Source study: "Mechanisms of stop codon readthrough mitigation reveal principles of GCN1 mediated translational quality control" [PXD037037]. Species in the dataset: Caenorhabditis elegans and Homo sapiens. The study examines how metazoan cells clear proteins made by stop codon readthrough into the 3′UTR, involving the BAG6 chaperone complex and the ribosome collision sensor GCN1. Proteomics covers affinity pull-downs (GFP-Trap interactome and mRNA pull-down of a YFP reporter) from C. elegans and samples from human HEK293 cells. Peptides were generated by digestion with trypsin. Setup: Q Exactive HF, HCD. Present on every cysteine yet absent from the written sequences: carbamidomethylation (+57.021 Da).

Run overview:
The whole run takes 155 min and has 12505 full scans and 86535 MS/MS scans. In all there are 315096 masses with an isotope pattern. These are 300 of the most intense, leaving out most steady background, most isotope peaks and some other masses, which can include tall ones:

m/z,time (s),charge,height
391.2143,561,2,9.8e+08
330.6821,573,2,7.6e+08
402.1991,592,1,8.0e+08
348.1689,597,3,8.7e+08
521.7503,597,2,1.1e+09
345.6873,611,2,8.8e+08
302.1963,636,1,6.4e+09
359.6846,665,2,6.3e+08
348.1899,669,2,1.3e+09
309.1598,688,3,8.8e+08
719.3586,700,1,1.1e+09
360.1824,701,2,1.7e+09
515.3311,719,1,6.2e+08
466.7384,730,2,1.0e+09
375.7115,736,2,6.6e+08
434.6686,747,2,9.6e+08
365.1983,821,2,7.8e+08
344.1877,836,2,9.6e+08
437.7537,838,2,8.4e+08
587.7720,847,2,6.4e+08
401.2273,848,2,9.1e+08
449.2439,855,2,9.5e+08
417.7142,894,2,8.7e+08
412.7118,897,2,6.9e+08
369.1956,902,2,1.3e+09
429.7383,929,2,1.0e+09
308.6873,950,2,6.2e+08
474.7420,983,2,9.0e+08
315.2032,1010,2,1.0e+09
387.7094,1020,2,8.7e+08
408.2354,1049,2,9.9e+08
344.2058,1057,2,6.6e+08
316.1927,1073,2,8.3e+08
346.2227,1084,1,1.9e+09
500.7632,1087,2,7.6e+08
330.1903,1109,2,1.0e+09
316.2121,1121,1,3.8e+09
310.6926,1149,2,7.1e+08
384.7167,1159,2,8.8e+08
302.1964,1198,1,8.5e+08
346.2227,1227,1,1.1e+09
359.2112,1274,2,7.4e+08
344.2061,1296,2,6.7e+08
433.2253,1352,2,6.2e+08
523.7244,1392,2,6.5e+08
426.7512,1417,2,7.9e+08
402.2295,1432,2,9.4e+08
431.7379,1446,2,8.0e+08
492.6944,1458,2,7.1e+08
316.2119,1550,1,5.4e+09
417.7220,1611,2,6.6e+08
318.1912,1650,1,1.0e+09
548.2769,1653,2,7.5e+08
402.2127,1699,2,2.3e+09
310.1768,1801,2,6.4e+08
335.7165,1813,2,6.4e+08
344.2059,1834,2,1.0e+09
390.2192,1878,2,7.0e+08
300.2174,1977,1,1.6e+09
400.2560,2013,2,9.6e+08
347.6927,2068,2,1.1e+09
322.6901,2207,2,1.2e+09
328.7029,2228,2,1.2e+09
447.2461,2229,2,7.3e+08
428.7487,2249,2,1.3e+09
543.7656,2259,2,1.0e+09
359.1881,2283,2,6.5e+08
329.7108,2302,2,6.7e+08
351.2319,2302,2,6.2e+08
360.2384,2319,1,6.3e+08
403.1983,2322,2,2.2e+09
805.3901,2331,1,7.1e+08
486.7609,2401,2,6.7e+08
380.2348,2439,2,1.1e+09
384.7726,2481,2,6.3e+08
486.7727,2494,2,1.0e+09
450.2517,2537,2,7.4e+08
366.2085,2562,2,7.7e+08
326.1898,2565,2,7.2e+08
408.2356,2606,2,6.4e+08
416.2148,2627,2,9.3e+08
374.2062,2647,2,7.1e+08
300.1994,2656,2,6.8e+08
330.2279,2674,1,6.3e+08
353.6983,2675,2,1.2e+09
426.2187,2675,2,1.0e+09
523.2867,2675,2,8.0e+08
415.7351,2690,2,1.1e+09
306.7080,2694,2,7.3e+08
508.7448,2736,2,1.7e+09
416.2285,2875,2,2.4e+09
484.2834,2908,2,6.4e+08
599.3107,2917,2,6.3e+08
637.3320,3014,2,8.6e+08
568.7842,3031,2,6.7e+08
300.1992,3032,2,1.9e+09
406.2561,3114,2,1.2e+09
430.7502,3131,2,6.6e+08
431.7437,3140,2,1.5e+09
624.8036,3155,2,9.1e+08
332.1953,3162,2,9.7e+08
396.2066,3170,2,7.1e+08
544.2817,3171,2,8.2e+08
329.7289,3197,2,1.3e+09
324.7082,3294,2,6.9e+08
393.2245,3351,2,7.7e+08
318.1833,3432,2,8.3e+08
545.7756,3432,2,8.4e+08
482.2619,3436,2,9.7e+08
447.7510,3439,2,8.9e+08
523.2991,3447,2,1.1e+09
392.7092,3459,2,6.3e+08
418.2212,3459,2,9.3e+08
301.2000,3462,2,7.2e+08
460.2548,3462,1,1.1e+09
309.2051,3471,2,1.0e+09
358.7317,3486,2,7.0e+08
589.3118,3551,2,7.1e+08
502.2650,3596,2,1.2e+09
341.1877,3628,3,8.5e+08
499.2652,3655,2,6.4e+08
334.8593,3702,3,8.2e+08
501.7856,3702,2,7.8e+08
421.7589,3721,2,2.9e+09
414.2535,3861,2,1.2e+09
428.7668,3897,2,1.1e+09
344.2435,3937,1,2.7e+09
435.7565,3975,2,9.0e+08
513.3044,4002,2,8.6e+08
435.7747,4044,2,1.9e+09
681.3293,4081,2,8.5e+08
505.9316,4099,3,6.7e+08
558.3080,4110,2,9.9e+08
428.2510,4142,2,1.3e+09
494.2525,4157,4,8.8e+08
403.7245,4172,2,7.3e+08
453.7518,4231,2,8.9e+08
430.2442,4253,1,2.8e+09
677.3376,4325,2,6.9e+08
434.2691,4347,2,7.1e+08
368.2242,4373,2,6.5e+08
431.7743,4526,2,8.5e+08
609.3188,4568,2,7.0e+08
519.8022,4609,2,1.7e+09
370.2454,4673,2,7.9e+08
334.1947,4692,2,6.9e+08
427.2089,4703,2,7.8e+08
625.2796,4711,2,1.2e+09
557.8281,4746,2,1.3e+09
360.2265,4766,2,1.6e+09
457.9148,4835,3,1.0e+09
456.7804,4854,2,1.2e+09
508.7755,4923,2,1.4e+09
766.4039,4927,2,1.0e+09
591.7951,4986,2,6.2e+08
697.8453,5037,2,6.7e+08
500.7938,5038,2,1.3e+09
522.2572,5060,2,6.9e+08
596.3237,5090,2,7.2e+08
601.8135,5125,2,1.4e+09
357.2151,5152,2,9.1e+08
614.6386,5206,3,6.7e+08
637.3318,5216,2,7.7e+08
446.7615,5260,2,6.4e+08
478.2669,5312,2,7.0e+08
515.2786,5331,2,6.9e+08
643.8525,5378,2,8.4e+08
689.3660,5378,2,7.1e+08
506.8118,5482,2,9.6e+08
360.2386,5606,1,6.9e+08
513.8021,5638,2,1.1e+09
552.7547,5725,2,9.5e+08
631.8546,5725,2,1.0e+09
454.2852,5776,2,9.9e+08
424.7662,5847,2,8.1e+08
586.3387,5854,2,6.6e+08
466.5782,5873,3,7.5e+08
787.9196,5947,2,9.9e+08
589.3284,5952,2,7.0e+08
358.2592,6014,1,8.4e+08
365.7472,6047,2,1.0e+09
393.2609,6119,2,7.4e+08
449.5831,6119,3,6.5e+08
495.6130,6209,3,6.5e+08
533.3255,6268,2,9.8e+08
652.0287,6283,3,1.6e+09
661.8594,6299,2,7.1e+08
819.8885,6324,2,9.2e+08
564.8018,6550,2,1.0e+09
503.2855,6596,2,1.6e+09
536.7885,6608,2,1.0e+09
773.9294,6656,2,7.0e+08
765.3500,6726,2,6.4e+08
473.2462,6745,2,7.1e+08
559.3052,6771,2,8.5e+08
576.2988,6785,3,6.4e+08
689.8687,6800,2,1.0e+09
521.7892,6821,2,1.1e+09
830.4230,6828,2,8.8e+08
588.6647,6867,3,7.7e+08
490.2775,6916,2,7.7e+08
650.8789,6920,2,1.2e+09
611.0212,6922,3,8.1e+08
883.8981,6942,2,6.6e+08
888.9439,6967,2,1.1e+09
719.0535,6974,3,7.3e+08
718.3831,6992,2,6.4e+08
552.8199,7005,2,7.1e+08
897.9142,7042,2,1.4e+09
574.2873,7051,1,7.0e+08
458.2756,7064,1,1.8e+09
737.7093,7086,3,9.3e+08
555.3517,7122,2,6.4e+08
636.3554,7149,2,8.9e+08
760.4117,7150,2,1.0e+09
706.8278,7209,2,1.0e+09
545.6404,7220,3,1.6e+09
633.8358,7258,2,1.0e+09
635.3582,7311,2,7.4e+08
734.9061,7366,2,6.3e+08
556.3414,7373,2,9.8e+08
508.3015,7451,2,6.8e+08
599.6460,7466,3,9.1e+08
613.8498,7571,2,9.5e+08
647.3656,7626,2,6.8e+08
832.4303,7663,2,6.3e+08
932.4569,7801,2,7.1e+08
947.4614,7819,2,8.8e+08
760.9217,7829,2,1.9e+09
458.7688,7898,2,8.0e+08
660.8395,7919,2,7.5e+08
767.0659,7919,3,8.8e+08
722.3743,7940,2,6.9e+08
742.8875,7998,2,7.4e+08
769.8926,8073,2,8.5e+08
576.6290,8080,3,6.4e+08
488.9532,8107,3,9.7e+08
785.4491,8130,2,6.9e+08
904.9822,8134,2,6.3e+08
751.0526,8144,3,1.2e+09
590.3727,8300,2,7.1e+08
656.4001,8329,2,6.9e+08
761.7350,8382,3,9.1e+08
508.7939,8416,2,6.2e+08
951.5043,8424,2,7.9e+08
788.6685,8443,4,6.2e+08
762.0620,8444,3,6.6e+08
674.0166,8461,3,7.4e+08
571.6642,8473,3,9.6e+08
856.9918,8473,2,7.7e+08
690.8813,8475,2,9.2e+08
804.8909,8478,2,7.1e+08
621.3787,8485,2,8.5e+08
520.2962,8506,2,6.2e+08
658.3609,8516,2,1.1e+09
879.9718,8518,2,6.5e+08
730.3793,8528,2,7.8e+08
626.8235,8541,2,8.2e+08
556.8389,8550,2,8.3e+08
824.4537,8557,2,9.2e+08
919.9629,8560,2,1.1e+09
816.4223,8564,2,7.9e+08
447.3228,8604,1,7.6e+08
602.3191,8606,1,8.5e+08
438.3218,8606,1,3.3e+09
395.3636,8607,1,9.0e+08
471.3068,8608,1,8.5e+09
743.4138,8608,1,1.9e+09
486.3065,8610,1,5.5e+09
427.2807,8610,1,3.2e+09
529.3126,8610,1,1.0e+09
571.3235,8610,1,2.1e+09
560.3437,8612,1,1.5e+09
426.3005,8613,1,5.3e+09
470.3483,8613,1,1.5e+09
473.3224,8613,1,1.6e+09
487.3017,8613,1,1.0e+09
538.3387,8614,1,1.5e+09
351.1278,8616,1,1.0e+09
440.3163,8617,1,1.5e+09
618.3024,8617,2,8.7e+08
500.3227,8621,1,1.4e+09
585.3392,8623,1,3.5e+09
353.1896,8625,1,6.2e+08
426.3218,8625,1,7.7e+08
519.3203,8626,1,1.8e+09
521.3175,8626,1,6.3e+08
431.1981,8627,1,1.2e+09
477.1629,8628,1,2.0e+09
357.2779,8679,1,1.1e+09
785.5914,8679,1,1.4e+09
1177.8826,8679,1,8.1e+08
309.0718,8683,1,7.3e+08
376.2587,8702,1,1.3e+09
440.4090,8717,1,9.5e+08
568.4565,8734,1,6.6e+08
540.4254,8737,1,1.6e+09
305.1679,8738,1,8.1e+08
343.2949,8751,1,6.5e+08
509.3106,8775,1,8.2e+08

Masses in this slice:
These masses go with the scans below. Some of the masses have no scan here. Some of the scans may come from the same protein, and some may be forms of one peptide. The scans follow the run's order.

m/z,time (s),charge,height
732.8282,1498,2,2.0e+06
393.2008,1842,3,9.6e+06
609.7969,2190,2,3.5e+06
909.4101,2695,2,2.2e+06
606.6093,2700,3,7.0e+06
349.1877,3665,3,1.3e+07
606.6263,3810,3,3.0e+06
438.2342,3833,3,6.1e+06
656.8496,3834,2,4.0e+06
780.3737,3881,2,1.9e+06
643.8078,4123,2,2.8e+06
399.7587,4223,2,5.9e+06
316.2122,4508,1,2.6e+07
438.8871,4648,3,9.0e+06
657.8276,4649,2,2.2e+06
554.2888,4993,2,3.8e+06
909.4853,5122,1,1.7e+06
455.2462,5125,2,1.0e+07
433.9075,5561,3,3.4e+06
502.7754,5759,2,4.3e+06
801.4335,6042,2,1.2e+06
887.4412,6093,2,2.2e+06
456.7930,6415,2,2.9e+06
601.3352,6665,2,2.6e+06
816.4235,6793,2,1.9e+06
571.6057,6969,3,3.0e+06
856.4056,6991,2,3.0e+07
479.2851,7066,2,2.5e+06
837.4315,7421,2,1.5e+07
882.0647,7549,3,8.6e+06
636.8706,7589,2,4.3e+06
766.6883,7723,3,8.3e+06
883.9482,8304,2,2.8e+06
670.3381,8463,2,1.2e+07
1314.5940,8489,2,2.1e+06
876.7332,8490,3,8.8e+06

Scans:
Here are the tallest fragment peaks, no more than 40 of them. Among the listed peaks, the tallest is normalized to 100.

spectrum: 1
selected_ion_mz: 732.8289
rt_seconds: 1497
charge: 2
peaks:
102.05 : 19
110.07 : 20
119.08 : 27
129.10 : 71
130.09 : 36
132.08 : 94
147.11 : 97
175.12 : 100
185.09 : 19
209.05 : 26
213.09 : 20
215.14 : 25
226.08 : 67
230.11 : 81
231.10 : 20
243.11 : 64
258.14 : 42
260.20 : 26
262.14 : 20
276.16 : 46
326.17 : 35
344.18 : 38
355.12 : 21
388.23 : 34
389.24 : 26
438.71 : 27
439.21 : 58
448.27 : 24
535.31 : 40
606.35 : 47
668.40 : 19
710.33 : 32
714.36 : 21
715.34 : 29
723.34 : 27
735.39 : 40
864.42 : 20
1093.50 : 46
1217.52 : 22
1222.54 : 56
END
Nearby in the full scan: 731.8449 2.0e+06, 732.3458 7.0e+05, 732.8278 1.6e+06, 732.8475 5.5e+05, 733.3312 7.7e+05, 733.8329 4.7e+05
Sequence: NQEDNEEASSTLK
Confidence: near certain, 99%
Marked peaks: imm(E) (102.05), y1-H2O (129.10), y1-NH3 (130.09), y1 (147.11), b2-NH3 (226.08), b2 (243.11), y2 (260.20), b3-NH3 (355.12), y4 (448.27), y5 (535.31), y6 (606.35), y7 (735.39), y10 (1093.50), y11 (1222.54)

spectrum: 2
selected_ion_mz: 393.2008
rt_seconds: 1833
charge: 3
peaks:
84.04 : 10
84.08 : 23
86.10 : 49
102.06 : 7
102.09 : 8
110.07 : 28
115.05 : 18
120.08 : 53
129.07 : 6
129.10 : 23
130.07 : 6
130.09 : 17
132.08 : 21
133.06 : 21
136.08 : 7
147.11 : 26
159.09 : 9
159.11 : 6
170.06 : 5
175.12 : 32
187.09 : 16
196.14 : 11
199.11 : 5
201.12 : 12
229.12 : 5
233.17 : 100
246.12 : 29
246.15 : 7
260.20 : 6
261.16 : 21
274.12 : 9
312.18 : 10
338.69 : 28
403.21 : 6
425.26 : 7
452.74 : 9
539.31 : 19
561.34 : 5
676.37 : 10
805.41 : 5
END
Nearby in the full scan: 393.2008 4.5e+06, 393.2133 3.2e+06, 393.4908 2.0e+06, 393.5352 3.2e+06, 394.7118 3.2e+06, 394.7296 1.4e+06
Sequence: SWVEHNIHR
Confidence: near certain, 98%
Marked peaks: imm(E-H2O) (84.04), imm(L/I) (86.10), imm(E) (102.06), imm(H) (110.07), imm(W) (159.09), y1 (175.12), a2 (246.12), b2 (274.12), y2 (312.18), y5^2+ (338.69), y6^2+ (403.21), y3 (425.26), y7^2+ (452.74), y4 (539.31), y5 (676.37), y6 (805.41)

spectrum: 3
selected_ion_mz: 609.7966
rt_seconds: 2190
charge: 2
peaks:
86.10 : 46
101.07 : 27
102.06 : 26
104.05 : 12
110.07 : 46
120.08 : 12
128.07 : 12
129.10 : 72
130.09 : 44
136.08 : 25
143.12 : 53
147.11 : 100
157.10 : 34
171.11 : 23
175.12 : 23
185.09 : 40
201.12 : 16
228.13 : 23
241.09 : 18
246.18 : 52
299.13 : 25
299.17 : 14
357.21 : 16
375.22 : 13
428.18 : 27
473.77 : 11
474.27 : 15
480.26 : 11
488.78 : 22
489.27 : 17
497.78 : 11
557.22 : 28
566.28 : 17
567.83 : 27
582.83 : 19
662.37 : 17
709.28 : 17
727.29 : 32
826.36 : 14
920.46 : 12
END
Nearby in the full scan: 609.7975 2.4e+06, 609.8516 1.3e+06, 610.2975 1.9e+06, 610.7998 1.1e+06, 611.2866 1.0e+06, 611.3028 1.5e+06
Sequence: VAETANEEEVK
Confidence: toss-up, 50%
Lower-ranked matches: EQAEEKEEVK (long shot, 5%)
More than one peptide fits the precursor and some of the fragments.
Marked peaks for the leading candidate: imm(E) (102.06), y1-H2O (129.10), y1-NH3 (130.09), a2 (143.12), y1 (147.11), b2 (171.11), y2 (246.18), y3-H2O (357.21), y3 (375.22), b8-H2O (826.36)

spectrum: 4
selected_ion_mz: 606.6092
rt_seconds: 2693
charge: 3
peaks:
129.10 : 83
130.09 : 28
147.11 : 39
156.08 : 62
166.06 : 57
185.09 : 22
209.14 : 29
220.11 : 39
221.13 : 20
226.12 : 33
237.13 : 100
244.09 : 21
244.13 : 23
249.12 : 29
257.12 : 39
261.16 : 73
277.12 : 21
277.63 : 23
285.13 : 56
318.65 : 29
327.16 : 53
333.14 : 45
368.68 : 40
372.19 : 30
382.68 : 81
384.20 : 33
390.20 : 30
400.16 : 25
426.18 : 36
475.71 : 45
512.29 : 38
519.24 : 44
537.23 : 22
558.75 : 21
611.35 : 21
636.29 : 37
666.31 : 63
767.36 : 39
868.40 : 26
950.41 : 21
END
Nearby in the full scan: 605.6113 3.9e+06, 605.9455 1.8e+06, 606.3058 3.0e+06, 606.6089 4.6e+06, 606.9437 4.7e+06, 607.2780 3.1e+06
Sequence: VHFHDQADTTFEENK
Confidence: near certain, 99%
Marked peaks: y1-H2O (129.10), y1-NH3 (130.09), y1 (147.11), a2 (209.14), internal TF-CO (221.13), b2 (237.13), internal DQ (244.09), y2-NH3 (244.13), internal TF (249.12), y2 (261.16), internal FE (277.12), internal HF (285.13), b5^2+ (318.65), y3-H2O (372.19), b6^2+ (382.68), b3 (384.20), y3 (390.20), internal FHD (400.16), b8^2+ (475.71), y4 (519.24), b5 (636.29), y5 (666.31), y6 (767.36), y7 (868.40), b8 (950.41)

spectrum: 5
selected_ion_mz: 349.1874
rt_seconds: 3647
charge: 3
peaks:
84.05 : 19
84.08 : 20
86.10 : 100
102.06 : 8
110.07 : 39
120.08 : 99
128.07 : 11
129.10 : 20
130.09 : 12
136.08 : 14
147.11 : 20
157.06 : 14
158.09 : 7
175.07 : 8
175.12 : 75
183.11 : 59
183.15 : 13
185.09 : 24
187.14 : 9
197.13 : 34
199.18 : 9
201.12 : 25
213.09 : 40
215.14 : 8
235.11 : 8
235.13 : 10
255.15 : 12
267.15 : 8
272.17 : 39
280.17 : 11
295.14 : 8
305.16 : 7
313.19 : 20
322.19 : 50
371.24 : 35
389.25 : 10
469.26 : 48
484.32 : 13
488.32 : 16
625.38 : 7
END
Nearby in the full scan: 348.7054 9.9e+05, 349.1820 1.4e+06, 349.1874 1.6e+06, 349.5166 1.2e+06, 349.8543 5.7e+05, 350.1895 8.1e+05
Sequence: SDFAHVTLR
Confidence: very likely, 95%
Marked peaks: imm(L/I) (86.10), imm(H) (110.07), imm(F) (120.08), y1-NH3 (158.09), a2 (175.07), y1 (175.12), internal VT-H2O (183.11), internal TL-CO (187.14), internal TL-H2O (197.13), internal VT (201.12), internal TL (215.14), y5^2+ (313.19), y3-H2O (371.24), y3 (389.25), y4 (488.32), y5 (625.38)

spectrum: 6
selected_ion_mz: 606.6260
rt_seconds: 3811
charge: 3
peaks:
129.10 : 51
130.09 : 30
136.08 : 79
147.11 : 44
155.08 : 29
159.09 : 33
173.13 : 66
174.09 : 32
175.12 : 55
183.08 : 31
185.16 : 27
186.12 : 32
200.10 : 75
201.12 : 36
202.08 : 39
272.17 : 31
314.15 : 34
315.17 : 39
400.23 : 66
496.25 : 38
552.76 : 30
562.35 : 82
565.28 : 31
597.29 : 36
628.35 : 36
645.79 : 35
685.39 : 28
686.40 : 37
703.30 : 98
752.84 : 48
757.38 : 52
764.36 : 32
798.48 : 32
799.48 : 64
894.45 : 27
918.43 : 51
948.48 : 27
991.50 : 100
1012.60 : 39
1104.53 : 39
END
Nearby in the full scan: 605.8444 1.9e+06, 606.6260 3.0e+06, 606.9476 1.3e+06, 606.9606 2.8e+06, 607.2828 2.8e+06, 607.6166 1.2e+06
Sequence: GSIDGHM[Oxidation]LPHEIDQPR
Confidence: very likely, 90%
Marked peaks: y1 (175.12), y2 (272.17), y3 (400.23), y8^2+ (496.25), y5 (628.35), y6 (757.38), y7 (894.45), y8 (991.50)

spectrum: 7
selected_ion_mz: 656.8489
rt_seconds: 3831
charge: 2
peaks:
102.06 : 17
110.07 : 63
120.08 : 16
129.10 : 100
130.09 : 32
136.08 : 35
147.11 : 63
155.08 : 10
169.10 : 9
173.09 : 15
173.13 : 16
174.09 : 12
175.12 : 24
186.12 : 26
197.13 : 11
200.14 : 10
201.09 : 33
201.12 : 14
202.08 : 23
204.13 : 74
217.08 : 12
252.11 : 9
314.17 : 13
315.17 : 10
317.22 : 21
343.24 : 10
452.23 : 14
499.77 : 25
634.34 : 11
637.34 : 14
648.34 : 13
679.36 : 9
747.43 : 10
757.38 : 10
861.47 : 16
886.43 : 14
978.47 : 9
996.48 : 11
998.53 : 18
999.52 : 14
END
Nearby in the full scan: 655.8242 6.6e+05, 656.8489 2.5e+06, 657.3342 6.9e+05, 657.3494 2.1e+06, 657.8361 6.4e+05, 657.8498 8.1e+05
Sequence: NSLHNLTSEIGK
Confidence: near certain, 99%
Marked peaks: imm(E) (102.06), imm(H) (110.07), y1-H2O (129.10), y1-NH3 (130.09), y1 (147.11), internal SL-CO (173.13), a2 (174.09), y2-H2O (186.12), internal SL (201.12), b2 (202.08), y2 (204.13), internal SE (217.08), internal HN (252.11), b3 (315.17), y3 (317.22), b4 (452.23), y9^2+ (499.77), y6 (634.34), parent-NH3^2+ (648.34), b6 (679.36), y7 (747.43), y8 (861.47), b9-H2O (978.47), b9 (996.48), y9 (998.53)

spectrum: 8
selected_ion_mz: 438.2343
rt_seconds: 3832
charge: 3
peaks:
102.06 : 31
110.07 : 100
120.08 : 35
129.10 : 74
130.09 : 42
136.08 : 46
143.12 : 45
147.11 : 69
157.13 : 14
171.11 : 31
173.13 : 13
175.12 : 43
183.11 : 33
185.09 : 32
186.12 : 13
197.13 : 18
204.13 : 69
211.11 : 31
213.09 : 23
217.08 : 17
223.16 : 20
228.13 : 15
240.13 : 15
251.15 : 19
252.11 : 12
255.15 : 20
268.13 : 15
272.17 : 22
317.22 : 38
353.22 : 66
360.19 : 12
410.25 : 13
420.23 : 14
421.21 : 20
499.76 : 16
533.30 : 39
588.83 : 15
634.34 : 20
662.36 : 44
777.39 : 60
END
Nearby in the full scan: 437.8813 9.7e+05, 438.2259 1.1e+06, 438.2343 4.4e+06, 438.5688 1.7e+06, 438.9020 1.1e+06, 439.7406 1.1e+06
The same neutral mass as scan 7, in a different charge state and at about the same time. The peaks in common include scan 7's y1, y2, y3, y6 and y9^2+.
Sequence: NSLHNLTSEIGK
Confidence: near certain, 98%
Marked peaks: imm(E) (102.06), imm(H) (110.07), y1-H2O (129.10), y1-NH3 (130.09), y1 (147.11), y2-H2O (186.12), y2 (204.13), y3 (317.22), y9^2+ (499.76), y5 (533.30), y6 (634.34)

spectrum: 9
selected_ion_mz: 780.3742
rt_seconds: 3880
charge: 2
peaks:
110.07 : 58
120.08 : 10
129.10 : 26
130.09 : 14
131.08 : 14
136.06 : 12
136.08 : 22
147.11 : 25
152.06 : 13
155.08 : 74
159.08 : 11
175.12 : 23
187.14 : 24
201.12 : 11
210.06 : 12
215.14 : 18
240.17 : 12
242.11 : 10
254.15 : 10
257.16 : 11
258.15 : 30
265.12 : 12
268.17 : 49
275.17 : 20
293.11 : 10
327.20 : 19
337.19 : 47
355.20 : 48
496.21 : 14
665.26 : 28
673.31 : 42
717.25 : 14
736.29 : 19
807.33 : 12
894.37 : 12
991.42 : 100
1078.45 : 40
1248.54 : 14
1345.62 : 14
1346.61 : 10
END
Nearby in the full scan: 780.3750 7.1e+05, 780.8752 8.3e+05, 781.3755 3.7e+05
Sequence: no peptide assigned

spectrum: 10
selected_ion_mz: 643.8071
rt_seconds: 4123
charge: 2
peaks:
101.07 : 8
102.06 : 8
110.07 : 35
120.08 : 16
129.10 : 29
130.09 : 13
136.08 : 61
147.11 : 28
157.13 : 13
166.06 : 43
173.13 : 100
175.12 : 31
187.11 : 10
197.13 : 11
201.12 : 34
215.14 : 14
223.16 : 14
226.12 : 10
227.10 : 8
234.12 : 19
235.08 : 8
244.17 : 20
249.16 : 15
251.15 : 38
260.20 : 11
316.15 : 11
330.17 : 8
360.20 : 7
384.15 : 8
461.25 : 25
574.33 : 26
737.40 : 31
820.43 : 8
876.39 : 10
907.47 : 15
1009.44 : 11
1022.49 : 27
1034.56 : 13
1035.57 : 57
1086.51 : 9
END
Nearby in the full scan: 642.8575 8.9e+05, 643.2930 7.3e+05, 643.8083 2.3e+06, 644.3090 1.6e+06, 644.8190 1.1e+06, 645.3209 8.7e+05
Sequence: SLDSM[Oxidation]YLTNAR
Confidence: near certain, 99%
Marked peaks: imm(Y) (136.08), a2 (173.13), y1 (175.12), b2 (201.12), b3 (316.15), y3 (360.20), y4 (461.25), y5 (574.33), y6 (737.40), y7-CH4SO (820.43), y8-CH4SO (907.47), y9-CH4SO (1022.49)

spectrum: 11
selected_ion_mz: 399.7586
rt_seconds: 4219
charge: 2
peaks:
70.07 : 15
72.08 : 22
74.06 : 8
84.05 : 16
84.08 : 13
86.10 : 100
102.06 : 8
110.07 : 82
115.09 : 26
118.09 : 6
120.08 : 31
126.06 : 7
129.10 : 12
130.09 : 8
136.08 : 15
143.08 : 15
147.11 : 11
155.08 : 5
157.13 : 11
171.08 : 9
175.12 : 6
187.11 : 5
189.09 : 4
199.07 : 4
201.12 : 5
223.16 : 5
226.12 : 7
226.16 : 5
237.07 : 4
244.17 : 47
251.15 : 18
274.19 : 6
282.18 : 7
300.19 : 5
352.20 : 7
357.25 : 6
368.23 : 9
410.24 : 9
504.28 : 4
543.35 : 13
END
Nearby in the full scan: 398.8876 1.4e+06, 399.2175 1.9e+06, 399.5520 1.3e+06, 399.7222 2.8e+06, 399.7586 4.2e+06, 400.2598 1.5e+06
Sequence: AAISVLPK
Confidence: near certain, 99%
Marked peaks: imm(P) (70.07), imm(V) (72.08), imm(K-NH3) (84.08), imm(L/I) (86.10), a2 (115.09), y1-H2O (129.10), y1-NH3 (130.09), b2 (143.08), y1 (147.11), internal SV (187.11), internal IS (201.12), y2-H2O (226.16), y2 (244.17), internal ISV-H2O (282.18), internal ISV (300.19), y3 (357.25), y5 (543.35)

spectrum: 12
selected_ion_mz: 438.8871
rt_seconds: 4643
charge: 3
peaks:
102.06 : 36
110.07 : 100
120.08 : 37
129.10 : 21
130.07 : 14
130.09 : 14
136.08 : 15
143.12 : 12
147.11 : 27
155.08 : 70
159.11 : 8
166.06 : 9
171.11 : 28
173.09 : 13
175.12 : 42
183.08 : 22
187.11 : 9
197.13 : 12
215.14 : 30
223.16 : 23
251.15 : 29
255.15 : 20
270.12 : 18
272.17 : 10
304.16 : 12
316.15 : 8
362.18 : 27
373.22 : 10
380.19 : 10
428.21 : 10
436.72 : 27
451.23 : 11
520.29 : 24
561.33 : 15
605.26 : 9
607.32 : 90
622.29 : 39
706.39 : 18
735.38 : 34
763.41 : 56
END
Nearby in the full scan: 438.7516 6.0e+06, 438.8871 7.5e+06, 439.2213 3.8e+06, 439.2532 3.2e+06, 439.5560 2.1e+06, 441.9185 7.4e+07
Sequence: EAEIHLGNFER
Confidence: near certain, 99%
Marked peaks: a1 (102.06), imm(H) (110.07), imm(F) (120.08), a2 (173.09), y1 (175.12), b2-H2O (183.08), y2 (304.16), internal EIH-H2O (362.18), internal EIH (380.19), y7-NH3^2+ (428.21), y7^2+ (436.72), y3 (451.23), y5-NH3 (605.26), y5 (622.29), y6 (735.38)
Apparently also in the isolation window: LGVSFTPR/2 at m/z 438.75, with b2 (171.11), y2 (272.17), y3 (373.22), y4 (520.29), y5 (607.32), y6 (706.39), y7 (763.41)

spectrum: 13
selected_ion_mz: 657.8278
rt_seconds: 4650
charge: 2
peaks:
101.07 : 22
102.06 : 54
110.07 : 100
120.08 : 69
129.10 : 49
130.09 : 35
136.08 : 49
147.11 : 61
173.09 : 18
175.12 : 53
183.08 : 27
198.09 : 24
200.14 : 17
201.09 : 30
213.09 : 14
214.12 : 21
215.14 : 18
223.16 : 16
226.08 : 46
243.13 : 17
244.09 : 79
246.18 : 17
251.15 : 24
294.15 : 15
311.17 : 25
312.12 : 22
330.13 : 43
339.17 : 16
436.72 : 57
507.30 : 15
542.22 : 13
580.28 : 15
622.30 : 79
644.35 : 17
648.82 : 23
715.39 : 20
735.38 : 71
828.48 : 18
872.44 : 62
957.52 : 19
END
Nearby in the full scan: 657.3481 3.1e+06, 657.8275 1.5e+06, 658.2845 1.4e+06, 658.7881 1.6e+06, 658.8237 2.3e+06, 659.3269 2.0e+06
Same neutral mass as scan 12, in a different charge state and at about the same time. The peaks in common include scan 12's y1, y5, y6 and y7^2+.
Sequence: EAEIHLGNFER
Confidence: near certain, 99%
Marked peaks: a1 (102.06), imm(H) (110.07), imm(F) (120.08), a2 (173.09), y1 (175.12), b2-H2O (183.08), b2 (201.09), internal EI-CO (215.14), internal IH-CO (223.16), internal EI (243.13), internal IH (251.15), b3-H2O (312.12), b3 (330.13), y7^2+ (436.72), b5 (580.28), y5 (622.30), parent-H2O^2+ (648.82), y6 (735.38), y7 (872.44)
Apparently also in the isolation window: ENIELAHNFVK/2 at m/z 657.35, with y1 (147.11), b2 (244.09), y2 (246.18), y4 (507.30), y5 (644.35), y6 (715.39), y7 (828.48), y8 (957.52)

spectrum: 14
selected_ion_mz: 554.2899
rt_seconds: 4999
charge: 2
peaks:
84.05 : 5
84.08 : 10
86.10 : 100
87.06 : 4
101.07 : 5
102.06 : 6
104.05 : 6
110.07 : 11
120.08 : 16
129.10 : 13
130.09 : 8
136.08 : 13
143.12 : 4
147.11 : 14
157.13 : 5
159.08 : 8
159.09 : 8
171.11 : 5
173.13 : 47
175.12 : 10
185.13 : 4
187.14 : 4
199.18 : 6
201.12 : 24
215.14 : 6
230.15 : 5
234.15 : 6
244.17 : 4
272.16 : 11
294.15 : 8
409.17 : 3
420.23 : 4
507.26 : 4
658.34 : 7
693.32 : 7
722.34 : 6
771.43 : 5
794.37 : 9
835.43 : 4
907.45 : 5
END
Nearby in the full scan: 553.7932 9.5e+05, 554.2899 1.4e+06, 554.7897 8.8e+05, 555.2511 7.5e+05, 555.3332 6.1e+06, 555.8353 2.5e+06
Sequence: SLLTGESWSK
Confidence: near certain, 99%
Marked peaks: imm(E-H2O) (84.05), imm(K-NH3) (84.08), imm(L/I) (86.10), imm(E) (102.06), y1-H2O (129.10), y1-NH3 (130.09), y1 (147.11), internal TG (159.08), imm(W) (159.09), a2 (173.13), internal LT-CO (187.14), b2 (201.12), internal LT (215.14), y2 (234.15), internal LTG (272.16), y3 (420.23), y4 (507.26), y6 (693.32), y7 (794.37), y8 (907.45)

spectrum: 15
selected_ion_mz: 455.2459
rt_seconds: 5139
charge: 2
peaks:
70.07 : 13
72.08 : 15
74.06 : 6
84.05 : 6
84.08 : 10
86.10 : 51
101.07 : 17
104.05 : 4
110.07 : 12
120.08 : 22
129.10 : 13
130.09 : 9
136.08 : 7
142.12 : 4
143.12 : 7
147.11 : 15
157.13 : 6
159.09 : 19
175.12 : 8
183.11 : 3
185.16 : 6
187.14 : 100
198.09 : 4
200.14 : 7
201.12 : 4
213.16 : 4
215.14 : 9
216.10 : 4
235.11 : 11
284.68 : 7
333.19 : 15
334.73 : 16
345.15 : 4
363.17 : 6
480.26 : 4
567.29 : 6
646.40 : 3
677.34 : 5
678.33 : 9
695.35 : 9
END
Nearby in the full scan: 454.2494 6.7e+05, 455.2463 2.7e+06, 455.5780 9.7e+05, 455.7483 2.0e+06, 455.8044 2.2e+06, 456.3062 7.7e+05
Sequence: TIQSFWK
Confidence: near certain, 99%
Marked peaks: a1 (74.06), imm(Q-NH3) (84.05), imm(K-NH3) (84.08), imm(L/I) (86.10), imm(Q) (101.07), imm(F) (120.08), y1-H2O (129.10), y1-NH3 (130.09), y1 (147.11), imm(W) (159.09), a2 (187.14), internal QS-H2O (198.09), b2 (215.14), internal QS (216.10), internal SF (235.11), y2 (333.19), internal QSF (363.17), y3 (480.26), y4 (567.29), y5-H2O (677.34), y5-NH3 (678.33), y5 (695.35)

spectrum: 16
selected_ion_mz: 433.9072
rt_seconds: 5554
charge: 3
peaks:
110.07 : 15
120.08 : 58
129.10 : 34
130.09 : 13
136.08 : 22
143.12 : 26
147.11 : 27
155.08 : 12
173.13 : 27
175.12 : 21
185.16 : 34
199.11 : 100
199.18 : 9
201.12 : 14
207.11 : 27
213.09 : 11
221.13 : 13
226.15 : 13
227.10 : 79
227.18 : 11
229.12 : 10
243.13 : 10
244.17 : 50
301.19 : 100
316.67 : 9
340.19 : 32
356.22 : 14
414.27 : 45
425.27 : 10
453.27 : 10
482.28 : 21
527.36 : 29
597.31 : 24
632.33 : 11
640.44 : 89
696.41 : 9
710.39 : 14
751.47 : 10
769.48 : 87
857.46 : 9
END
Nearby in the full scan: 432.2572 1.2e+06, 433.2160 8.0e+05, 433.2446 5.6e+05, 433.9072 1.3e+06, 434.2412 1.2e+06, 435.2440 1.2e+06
Sequence: IVETFLDAHVR
Confidence: near certain, 99%
Marked peaks: imm(H) (110.07), imm(F) (120.08), y1 (175.12), a2 (185.16), y4 (482.28), y5 (597.31), y6 (710.39), y7 (857.46)

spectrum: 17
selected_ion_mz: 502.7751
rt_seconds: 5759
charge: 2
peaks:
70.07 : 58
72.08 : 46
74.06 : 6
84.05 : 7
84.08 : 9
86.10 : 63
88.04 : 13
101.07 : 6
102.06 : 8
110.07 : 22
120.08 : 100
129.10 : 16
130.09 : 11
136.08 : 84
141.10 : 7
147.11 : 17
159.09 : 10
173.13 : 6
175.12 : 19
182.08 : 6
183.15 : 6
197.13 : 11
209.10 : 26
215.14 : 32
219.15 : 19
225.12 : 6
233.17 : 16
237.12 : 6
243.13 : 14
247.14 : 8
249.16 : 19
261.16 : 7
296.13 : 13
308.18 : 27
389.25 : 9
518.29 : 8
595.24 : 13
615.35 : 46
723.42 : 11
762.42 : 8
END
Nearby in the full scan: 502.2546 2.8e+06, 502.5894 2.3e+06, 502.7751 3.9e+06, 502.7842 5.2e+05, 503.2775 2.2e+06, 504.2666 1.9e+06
Sequence: ELFPETIR
Confidence: near certain, 99%
Marked peaks: imm(P) (70.07), imm(T) (74.06), imm(E-H2O) (84.05), imm(L/I) (86.10), a1 (102.06), imm(F) (120.08), y1 (175.12), a2 (215.14), b2-H2O (225.12), internal LF-CO (233.17), b2 (243.13), internal LF (261.16), y5^2+ (308.18), y3 (389.25), y4 (518.29), y5 (615.35), y6 (762.42)

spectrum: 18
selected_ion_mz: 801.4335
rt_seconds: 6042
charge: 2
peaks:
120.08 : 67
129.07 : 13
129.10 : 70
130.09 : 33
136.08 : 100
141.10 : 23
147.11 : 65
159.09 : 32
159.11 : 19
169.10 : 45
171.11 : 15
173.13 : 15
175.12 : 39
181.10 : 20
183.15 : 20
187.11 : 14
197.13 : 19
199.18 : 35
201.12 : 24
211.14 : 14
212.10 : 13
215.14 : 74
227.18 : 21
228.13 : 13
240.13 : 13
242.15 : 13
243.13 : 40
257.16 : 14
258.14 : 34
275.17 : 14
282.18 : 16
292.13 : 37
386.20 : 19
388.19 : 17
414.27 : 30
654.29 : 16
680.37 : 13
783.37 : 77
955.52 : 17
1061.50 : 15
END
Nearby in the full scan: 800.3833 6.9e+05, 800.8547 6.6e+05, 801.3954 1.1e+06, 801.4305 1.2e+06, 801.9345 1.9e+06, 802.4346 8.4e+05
Sequence: EIYQLTHSLIEQK
Confidence: very likely, 90%
Marked peaks: y1-H2O (129.10), y1-NH3 (130.09), imm(Y) (136.08), y1 (147.11), a2 (215.14), b2 (243.13), y2-H2O (257.16), y2-NH3 (258.14), y2 (275.17), y3-H2O (386.20), b3-H2O (388.19), y11^2+ (680.37), y8 (955.52)

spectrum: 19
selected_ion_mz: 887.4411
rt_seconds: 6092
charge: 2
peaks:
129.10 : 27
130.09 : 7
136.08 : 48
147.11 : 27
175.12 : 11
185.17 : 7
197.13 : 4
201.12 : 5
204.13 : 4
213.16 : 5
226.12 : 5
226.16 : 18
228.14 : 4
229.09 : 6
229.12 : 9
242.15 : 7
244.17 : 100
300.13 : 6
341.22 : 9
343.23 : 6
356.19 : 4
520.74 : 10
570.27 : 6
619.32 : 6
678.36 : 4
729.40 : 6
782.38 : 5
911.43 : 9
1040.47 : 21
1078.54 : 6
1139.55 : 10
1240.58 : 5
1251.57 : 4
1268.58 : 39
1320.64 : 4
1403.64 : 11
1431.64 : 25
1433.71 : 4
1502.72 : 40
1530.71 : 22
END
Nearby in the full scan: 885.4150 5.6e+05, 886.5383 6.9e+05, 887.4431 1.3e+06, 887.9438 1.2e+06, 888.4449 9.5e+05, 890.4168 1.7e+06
Sequence: RFSVEYEEVEYVPK
Confidence: near certain, 99%
Marked peaks: y1-H2O (129.10), y1-NH3 (130.09), imm(Y) (136.08), y1 (147.11), internal VP (197.13), internal VE-CO (201.12), y2-H2O (226.16), internal VE (229.12), y2 (244.17), y3 (343.23), b8^2+ (520.74), b9^2+ (570.27), b5 (619.32), b6 (782.38), b7 (911.43), b8 (1040.47), b9 (1139.55), a10 (1240.58), b10 (1268.58), a11 (1403.64), b11 (1431.64), a12 (1502.72), b12 (1530.71)

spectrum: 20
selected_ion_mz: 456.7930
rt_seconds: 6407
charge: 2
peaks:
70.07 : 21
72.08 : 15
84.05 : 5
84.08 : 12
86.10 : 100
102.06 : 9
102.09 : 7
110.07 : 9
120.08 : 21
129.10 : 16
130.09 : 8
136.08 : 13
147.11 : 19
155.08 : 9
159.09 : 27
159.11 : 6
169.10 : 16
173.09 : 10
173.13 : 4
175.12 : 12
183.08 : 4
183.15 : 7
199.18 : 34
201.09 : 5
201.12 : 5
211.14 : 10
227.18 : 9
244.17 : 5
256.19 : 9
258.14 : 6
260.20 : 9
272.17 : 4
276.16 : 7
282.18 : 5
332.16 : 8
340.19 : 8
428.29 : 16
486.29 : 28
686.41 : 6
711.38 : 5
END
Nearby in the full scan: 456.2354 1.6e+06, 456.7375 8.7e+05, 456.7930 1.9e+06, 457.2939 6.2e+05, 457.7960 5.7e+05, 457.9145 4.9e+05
Sequence: LLSIPLEK
Confidence: likely, 70%
Marked peaks: imm(P) (70.07), imm(E-H2O) (84.05), imm(K-NH3) (84.08), imm(L/I) (86.10), imm(E) (102.06), y1-H2O (129.10), y1-NH3 (130.09), y1 (147.11), internal LS-CO (173.13), internal IP-CO (183.15), a2 (199.18), internal LS (201.12), internal IP (211.14), b2 (227.18), y2-H2O (258.14), y2 (276.16), internal PLE (340.19), y4 (486.29), y6 (686.41)

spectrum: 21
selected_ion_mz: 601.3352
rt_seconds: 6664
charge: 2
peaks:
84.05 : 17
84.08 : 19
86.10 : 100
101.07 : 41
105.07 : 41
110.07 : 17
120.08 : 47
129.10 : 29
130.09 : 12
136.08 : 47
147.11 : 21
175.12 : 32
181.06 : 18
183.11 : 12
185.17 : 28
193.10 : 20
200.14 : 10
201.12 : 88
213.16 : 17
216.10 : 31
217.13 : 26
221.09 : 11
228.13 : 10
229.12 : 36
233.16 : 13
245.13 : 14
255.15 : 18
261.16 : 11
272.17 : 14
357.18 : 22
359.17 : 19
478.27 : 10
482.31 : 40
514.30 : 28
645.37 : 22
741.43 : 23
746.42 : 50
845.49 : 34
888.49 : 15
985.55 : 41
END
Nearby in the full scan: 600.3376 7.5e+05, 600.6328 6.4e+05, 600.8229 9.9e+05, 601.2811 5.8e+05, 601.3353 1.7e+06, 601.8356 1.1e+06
Sequence: DLQVTYPLPR
Confidence: near certain, 99%
Marked peaks: imm(Q-NH3) (84.05), imm(L/I) (86.10), imm(Q) (101.07), imm(Y) (136.08), y1 (175.12), internal QV-CO (200.14), a2 (201.12), internal QV (228.13), b2 (229.12), y2-NH3 (255.15), y2 (272.17), b3 (357.18), y8-H2O^2+ (478.27), y4 (482.31), y5 (645.37), y6 (746.42), y7 (845.49)

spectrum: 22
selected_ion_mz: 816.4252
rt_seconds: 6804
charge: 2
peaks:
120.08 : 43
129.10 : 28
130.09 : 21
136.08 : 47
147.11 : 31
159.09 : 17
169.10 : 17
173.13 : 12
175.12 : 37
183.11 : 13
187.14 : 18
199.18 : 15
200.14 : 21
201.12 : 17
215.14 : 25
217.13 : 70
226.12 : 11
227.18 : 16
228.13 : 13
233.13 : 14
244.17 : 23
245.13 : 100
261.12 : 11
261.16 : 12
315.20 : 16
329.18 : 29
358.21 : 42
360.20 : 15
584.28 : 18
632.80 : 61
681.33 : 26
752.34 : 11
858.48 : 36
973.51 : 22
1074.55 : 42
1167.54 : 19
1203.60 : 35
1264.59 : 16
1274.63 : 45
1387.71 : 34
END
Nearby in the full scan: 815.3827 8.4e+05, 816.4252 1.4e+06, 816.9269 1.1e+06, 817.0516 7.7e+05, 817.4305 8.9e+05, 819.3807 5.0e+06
Sequence: PFLAETDGVQTLAGGR
Confidence: near certain, 99%
Marked peaks: imm(F) (120.08), y1 (175.12), internal TL-CO (187.14), internal VQ-CO (200.14), internal TL (215.14), a2 (217.13), internal VQ (228.13), b2 (245.13), internal FL (261.16), internal VQT (329.18), b3 (358.21), y4 (360.20), y9 (858.48), y10 (973.51), y11 (1074.55), y12 (1203.60), y13 (1274.63), y14 (1387.71)

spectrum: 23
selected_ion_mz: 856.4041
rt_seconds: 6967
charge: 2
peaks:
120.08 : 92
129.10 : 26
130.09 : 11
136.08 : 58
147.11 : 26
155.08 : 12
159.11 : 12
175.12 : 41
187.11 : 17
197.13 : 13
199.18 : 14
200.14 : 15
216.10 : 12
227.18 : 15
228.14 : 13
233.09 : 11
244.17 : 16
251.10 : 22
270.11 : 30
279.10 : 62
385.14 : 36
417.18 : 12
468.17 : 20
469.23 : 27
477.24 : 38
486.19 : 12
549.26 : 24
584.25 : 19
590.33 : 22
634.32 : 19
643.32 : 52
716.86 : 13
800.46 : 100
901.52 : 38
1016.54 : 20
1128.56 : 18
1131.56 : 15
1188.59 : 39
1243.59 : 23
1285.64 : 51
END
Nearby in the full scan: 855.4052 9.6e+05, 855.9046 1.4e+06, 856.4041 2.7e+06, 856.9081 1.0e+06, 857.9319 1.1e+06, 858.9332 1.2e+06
Sequence: SVAELDRELDDYMR
Confidence: very likely, 90%
Marked peaks: imm(Y) (136.08), a2 (159.11), y1 (175.12), b2 (187.11), y3 (469.23), y8^2+ (549.26), y4 (584.25), b10 (1128.56), b11 (1243.59)

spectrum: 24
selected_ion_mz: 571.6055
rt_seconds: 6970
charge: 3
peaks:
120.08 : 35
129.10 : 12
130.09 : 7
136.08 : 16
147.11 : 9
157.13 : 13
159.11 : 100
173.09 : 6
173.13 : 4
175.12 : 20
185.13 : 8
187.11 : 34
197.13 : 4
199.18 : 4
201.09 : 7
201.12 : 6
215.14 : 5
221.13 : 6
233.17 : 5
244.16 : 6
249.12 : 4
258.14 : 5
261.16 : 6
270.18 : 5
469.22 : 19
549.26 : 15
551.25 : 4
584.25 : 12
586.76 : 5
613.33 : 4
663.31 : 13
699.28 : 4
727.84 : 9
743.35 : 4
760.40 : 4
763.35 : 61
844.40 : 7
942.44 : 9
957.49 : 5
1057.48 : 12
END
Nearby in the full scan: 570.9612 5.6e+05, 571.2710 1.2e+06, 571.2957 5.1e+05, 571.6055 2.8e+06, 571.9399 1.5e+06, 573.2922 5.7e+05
Sequence: SVAELDRELDDYMR as its M+1 isotope
Confidence: near certain, 99%
Marked peaks: imm(Y) (136.08), a2 (159.11), internal AE-CO (173.09), y1 (175.12), b2 (187.11), internal AE (201.09), b3 (258.14), y3 (469.22), y8^2+ (549.26), y4 (584.25), y10^2+ (663.31), y5 (699.28), y11^2+ (727.84), y12^2+ (763.35)

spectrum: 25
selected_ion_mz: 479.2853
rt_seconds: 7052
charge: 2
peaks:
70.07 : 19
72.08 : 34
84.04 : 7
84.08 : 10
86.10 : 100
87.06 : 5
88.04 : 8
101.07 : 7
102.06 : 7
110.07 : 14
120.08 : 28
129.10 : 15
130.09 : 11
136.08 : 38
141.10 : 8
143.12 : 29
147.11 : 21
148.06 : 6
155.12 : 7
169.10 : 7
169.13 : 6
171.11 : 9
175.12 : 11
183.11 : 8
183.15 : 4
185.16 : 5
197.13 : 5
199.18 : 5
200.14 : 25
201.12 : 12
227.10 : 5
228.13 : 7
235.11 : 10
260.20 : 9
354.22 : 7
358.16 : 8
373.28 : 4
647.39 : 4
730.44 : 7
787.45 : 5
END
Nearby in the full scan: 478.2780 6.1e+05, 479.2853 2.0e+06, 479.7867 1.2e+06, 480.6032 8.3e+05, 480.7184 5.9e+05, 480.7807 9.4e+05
Sequence: GIGIDLLEK
Confidence: very likely, 90%
Marked peaks: imm(E-H2O) (84.04), imm(K-NH3) (84.08), imm(L/I) (86.10), imm(D) (88.04), imm(E) (102.06), y1-H2O (129.10), y1-NH3 (130.09), a2 (143.12), y1 (147.11), b2 (171.11), a3 (200.14), b3 (228.13), y6 (730.44)

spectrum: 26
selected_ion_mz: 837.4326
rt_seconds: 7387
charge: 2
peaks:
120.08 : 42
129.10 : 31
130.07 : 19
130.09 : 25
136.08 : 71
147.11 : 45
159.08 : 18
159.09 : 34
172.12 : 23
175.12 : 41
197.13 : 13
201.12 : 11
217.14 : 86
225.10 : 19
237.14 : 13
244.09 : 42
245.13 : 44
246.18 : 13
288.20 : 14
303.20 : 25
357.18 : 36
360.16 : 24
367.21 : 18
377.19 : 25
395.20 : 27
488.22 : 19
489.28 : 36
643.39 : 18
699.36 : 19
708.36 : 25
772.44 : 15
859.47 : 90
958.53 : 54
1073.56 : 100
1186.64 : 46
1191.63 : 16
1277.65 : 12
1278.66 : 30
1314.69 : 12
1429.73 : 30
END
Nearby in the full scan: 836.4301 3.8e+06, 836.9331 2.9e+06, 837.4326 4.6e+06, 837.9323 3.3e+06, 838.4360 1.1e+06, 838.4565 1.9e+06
Sequence: MLDQLDVSENQIIR
Confidence: near certain, 99%
Marked peaks: y1 (175.12), a2 (217.14), b2 (245.13), y2 (288.20), internal LDQ (357.18), b3 (360.16), b4 (488.22), y5 (643.39), y6 (772.44), y7 (859.47), y8 (958.53), y9 (1073.56), y10 (1186.64), y11 (1314.69), y12 (1429.73)

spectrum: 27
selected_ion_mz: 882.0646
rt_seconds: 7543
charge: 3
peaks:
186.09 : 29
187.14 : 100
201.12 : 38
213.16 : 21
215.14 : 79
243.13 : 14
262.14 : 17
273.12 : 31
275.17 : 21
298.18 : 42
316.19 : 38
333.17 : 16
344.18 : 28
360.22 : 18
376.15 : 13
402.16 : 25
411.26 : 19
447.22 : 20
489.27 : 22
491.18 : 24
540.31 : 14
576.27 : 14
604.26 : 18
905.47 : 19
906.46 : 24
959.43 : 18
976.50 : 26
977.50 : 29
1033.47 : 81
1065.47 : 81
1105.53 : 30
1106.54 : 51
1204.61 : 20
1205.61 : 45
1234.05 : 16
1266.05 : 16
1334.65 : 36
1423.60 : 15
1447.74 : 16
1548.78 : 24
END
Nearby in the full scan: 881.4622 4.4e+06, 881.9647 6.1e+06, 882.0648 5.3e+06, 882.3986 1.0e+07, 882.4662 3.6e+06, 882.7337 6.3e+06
Sequence: ISGQEPDDEEYREFLELM[Oxidation]NADK
Confidence: very likely, 90%
Marked peaks: b2 (201.12), y2 (262.14), y3 (333.17), y4 (447.22), y15^2+ (959.43), y17-CH4SO^2+ (1033.47), y17^2+ (1065.47), y21-CH4SO^2+ (1234.05), y21^2+ (1266.05)
Apparently also in the isolation window: TITLEVEASDTIENVK/2 at m/z 881.46, with b2 (215.14), b3 (316.19), y3 (360.22), y4 (489.27), y9 (976.50), y10 (1105.53), y11 (1204.61)

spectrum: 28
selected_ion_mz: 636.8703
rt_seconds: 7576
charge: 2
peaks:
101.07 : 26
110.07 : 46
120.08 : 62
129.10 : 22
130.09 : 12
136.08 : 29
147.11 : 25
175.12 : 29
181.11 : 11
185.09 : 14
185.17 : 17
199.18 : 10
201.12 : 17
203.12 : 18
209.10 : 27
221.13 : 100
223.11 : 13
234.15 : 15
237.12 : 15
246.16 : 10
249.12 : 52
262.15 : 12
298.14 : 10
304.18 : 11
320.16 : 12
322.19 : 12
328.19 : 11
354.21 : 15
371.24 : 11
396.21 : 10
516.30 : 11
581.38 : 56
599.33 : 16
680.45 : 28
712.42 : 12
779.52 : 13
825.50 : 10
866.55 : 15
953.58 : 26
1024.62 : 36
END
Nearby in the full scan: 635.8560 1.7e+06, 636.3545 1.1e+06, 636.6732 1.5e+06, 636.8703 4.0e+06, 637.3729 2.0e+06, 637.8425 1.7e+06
Sequence: TFASSVVPLPVR
Confidence: near certain, 99%
Marked peaks: imm(F) (120.08), y1 (175.12), a2 (221.13), b2 (249.12), b3 (320.16), y3-NH3 (354.21), y3 (371.24), y5 (581.38), y6 (680.45), y7 (779.52), y8 (866.55), y9 (953.58), y10 (1024.62)

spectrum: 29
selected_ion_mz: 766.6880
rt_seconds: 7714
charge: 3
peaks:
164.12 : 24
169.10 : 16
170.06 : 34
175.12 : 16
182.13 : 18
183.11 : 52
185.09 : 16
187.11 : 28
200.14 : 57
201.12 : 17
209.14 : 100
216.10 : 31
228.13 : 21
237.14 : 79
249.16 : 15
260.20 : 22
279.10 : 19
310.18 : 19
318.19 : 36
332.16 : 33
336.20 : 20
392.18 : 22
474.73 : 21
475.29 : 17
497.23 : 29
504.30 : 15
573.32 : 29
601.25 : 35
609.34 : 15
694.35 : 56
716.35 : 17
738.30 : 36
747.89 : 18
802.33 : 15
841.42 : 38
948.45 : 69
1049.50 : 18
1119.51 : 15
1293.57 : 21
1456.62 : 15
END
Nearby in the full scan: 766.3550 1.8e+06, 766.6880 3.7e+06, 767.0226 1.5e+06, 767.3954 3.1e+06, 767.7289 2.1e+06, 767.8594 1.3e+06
Sequence: HVVSVGDFYDETPLHCMYK as its M+1 isotope
Confidence: near certain, 99%
Marked peaks: internal VS-H2O (169.10), internal VS (187.11), a2 (209.14), b2 (237.14), internal YD (279.10), y2 (310.18), b3-H2O (318.19), b3 (336.20), y7^2+ (474.73), b5-H2O (504.30), y4 (601.25), b7 (694.35), y5 (738.30), internal PLHCMY (802.33), b8 (841.42), y7 (948.45), y8 (1049.50), b10 (1119.51), y10 (1293.57), y11 (1456.62)

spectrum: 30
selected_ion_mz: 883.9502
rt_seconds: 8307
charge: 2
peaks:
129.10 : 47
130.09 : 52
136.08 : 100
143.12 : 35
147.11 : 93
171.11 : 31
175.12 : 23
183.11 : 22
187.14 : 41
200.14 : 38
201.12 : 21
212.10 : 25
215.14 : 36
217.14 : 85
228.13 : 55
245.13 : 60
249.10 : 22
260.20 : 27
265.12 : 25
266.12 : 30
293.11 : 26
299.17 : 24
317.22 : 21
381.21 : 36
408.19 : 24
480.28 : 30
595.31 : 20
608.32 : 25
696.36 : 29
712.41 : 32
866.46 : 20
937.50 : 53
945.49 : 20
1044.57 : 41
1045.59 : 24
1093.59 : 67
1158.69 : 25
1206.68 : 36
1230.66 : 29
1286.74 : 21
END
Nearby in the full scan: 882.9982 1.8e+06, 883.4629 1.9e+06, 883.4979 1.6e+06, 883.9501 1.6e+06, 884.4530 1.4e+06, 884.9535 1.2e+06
Sequence: MLYESVVDNELVEVK
Confidence: very likely, 90%
Marked peaks: y1-H2O (129.10), y1-NH3 (130.09), imm(Y) (136.08), y1 (147.11), a2 (217.14), b2 (245.13), b3 (408.19), y8 (945.49), y9 (1044.57), y11 (1230.66)

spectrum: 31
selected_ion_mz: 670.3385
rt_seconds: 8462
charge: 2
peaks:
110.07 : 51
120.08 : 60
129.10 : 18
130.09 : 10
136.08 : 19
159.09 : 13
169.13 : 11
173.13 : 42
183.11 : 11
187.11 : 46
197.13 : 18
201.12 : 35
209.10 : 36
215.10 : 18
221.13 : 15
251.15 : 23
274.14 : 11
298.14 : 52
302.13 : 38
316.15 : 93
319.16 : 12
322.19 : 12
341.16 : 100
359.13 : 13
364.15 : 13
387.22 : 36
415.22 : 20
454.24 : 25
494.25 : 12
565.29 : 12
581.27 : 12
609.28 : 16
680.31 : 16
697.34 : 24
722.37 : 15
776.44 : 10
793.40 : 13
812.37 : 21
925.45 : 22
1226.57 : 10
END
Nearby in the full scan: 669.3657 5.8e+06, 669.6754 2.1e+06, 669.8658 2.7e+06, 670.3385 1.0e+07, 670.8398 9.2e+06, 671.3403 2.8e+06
Sequence: ISDVLDGWLHAN
Confidence: near certain, 99%
Marked peaks: imm(H) (110.07), imm(W) (159.09), a2 (173.13), b2-H2O (183.11), internal DV-CO (187.11), b2 (201.12), internal HA (209.10), internal DV (215.10), internal LH (251.15), b3-H2O (298.14), internal SDV (302.13), b3 (316.15), internal LHA (322.19), y3 (341.16), internal DGW (359.13), a4 (387.22), b4 (415.22), y4 (454.24), internal GWLH (494.25), y6-NH3 (680.31), y6 (697.34), y7 (812.37), y8 (925.45), y11 (1226.57)

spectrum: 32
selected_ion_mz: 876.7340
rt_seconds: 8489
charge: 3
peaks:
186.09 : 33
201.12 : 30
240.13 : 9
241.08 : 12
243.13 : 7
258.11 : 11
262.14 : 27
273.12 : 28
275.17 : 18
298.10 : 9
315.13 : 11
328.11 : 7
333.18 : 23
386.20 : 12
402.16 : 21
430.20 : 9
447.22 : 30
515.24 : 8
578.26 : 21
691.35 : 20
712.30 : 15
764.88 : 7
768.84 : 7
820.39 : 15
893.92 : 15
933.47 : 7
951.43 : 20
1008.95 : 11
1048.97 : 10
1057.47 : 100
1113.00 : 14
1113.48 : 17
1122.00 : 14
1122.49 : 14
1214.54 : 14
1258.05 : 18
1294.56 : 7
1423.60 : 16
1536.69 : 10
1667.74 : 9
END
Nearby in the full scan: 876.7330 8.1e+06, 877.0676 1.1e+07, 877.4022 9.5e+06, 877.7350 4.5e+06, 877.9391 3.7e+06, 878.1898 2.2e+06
Relative to scan 27, the neutral mass is about 15.99 Da lighter. Recurring here: that scan's b2, y2, y3 and y4. Shifted by that mass, divided by the ion's charge: that scan's y15^2+ to 951.43, y17^2+ to 1057.47, y21^2+ to 1258.05.
Sequence: ISGQEPDDEEYREFLELMNADK
Confidence: near certain, 99%
Marked peaks: internal GQ (186.09), b2 (201.12), b3-H2O (240.13), internal LE (243.13), internal QE (258.11), y2 (262.14), internal SGQ (273.12), internal GQE (315.13), internal PDD (328.11), y3 (333.18), b4 (386.20), internal SGQE (402.16), y4-NH3 (430.20), y4 (447.22), b5 (515.24), y5 (578.26), y6 (691.35), y12^2+ (764.88), y7 (820.39), y14^2+ (893.92), y8 (933.47), y15^2+ (951.43), y16^2+ (1008.95), y17-NH3^2+ (1048.97), y17^2+ (1057.47), y18-H2O^2+ (1113.00), y18-NH3^2+ (1113.48), y18^2+ (1122.00), y20^2+ (1214.54), y21^2+ (1258.05)

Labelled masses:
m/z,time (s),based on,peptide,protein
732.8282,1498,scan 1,NQEDNEEASSTLK,eea-1
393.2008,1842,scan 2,SWVEHNIHR,epg-3
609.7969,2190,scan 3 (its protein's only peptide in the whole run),VAETANEEEVK (uncertain),"ABCE1, if the peptide is right (rests on one peptide)"
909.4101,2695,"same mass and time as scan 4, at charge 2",VHFHDQADTTFEENK,let-413
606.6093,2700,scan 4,VHFHDQADTTFEENK,let-413
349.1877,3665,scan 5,SDFAHVTLR,git-1
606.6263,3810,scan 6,GSIDGHM[Oxidation]LPHEIDQPR,let-413
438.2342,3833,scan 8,NSLHNLTSEIGK,let-413
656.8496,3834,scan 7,NSLHNLTSEIGK,let-413
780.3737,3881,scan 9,unassigned,-
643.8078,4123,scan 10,SLDSM[Oxidation]YLTNAR,K12H4.7
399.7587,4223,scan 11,AAISVLPK,git-1
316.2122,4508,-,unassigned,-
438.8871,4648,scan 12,EAEIHLGNFER,let-413
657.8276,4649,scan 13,EAEIHLGNFER,let-413
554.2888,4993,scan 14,SLLTGESWSK,ung-1
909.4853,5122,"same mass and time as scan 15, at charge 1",TIQSFWK,rnst-2
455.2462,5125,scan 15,TIQSFWK,rnst-2
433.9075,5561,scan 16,IVETFLDAHVR,prmt-9
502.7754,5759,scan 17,ELFPETIR,prmt-9
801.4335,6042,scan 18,EIYQLTHSLIEQK,exoc-8
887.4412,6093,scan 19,RFSVEYEEVEYVPK,Chromatin target of PRMT1 protein C-terminal domain-containing protein (Q9BPN9)
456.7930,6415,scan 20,LLSIPLEK (uncertain),"exoc-8, if the peptide is right"
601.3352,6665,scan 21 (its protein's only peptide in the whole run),DLQVTYPLPR,Ubiquitin carboxyl-terminal hydrolase 47 (Q22240) (rests on one peptide)
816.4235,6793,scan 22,PFLAETDGVQTLAGGR,him-4
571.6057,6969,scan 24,SVAELDRELDDYMR as its M+1 isotope,Chromatin target of PRMT1 protein C-terminal domain-containing protein (Q9BPN9)
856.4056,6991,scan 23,SVAELDRELDDYMR,Chromatin target of PRMT1 protein C-terminal domain-containing protein (Q9BPN9)
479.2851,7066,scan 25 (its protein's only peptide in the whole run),GIGIDLLEK,Col_cuticle_N domain-containing protein (Q21245) (rests on one peptide)
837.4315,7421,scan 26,MLDQLDVSENQIIR,let-413
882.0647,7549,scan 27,ISGQEPDDEEYREFLELM[Oxidation]NADK,epg-3
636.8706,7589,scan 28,TFASSVVPLPVR,mrps-35
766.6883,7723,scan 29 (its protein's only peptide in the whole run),HVVSVGDFYDETPLHCMYK as its M+1 isotope,clc-6 (rests on one peptide)
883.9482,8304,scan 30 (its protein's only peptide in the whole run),MLYESVVDNELVEVK,dsl-3 (rests on one peptide)
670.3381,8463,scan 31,ISDVLDGWLHAN,K12H4.7
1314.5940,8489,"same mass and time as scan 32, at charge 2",ISGQEPDDEEYREFLELMNADK,epg-3
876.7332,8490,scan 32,ISGQEPDDEEYREFLELMNADK,epg-3

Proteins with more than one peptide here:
- Scans 2, 27 and 32: 2 peptides of Ectopic P granules protein 3 (epg-3, Q9XWU8). These scans cover residues 224-245 and 261-269 of its 458 residues.
- Scans 4, 6, 7, 8, 12, 13 and 26: 5 peptides of Protein Scribble homolog let-413 (let-413, O61967). These scans cover residues 221-234, 276-287, 447-472 and 486-501 of its 699 residues.
- Scans 5 and 11: 2 peptides of Arf-GAP domain-containing protein (git-1, Q19467). These scans cover residues 143-151 and 266-273 of its 670 residues.
- Scans 10 and 31: 2 peptides of Putative serine protease K12H4.7 (K12H4.7, P34528). These scans cover residues 486-496 and 499-510 of its 510 residues.
- Scans 16 and 17: 2 peptides of PRotein arginine MethylTransferase (prmt-9, O02325). These scans cover residues 78-85 and 250-260 of its 680 residues.
- Scans 19, 23 and 24: 2 peptides of Chromatin target of PRMT1 protein C-terminal domain-containing protein (CELE_Y92H12BR.2, Q9BPN9). These scans cover residues 50-63 and 155-168 of its 177 residues.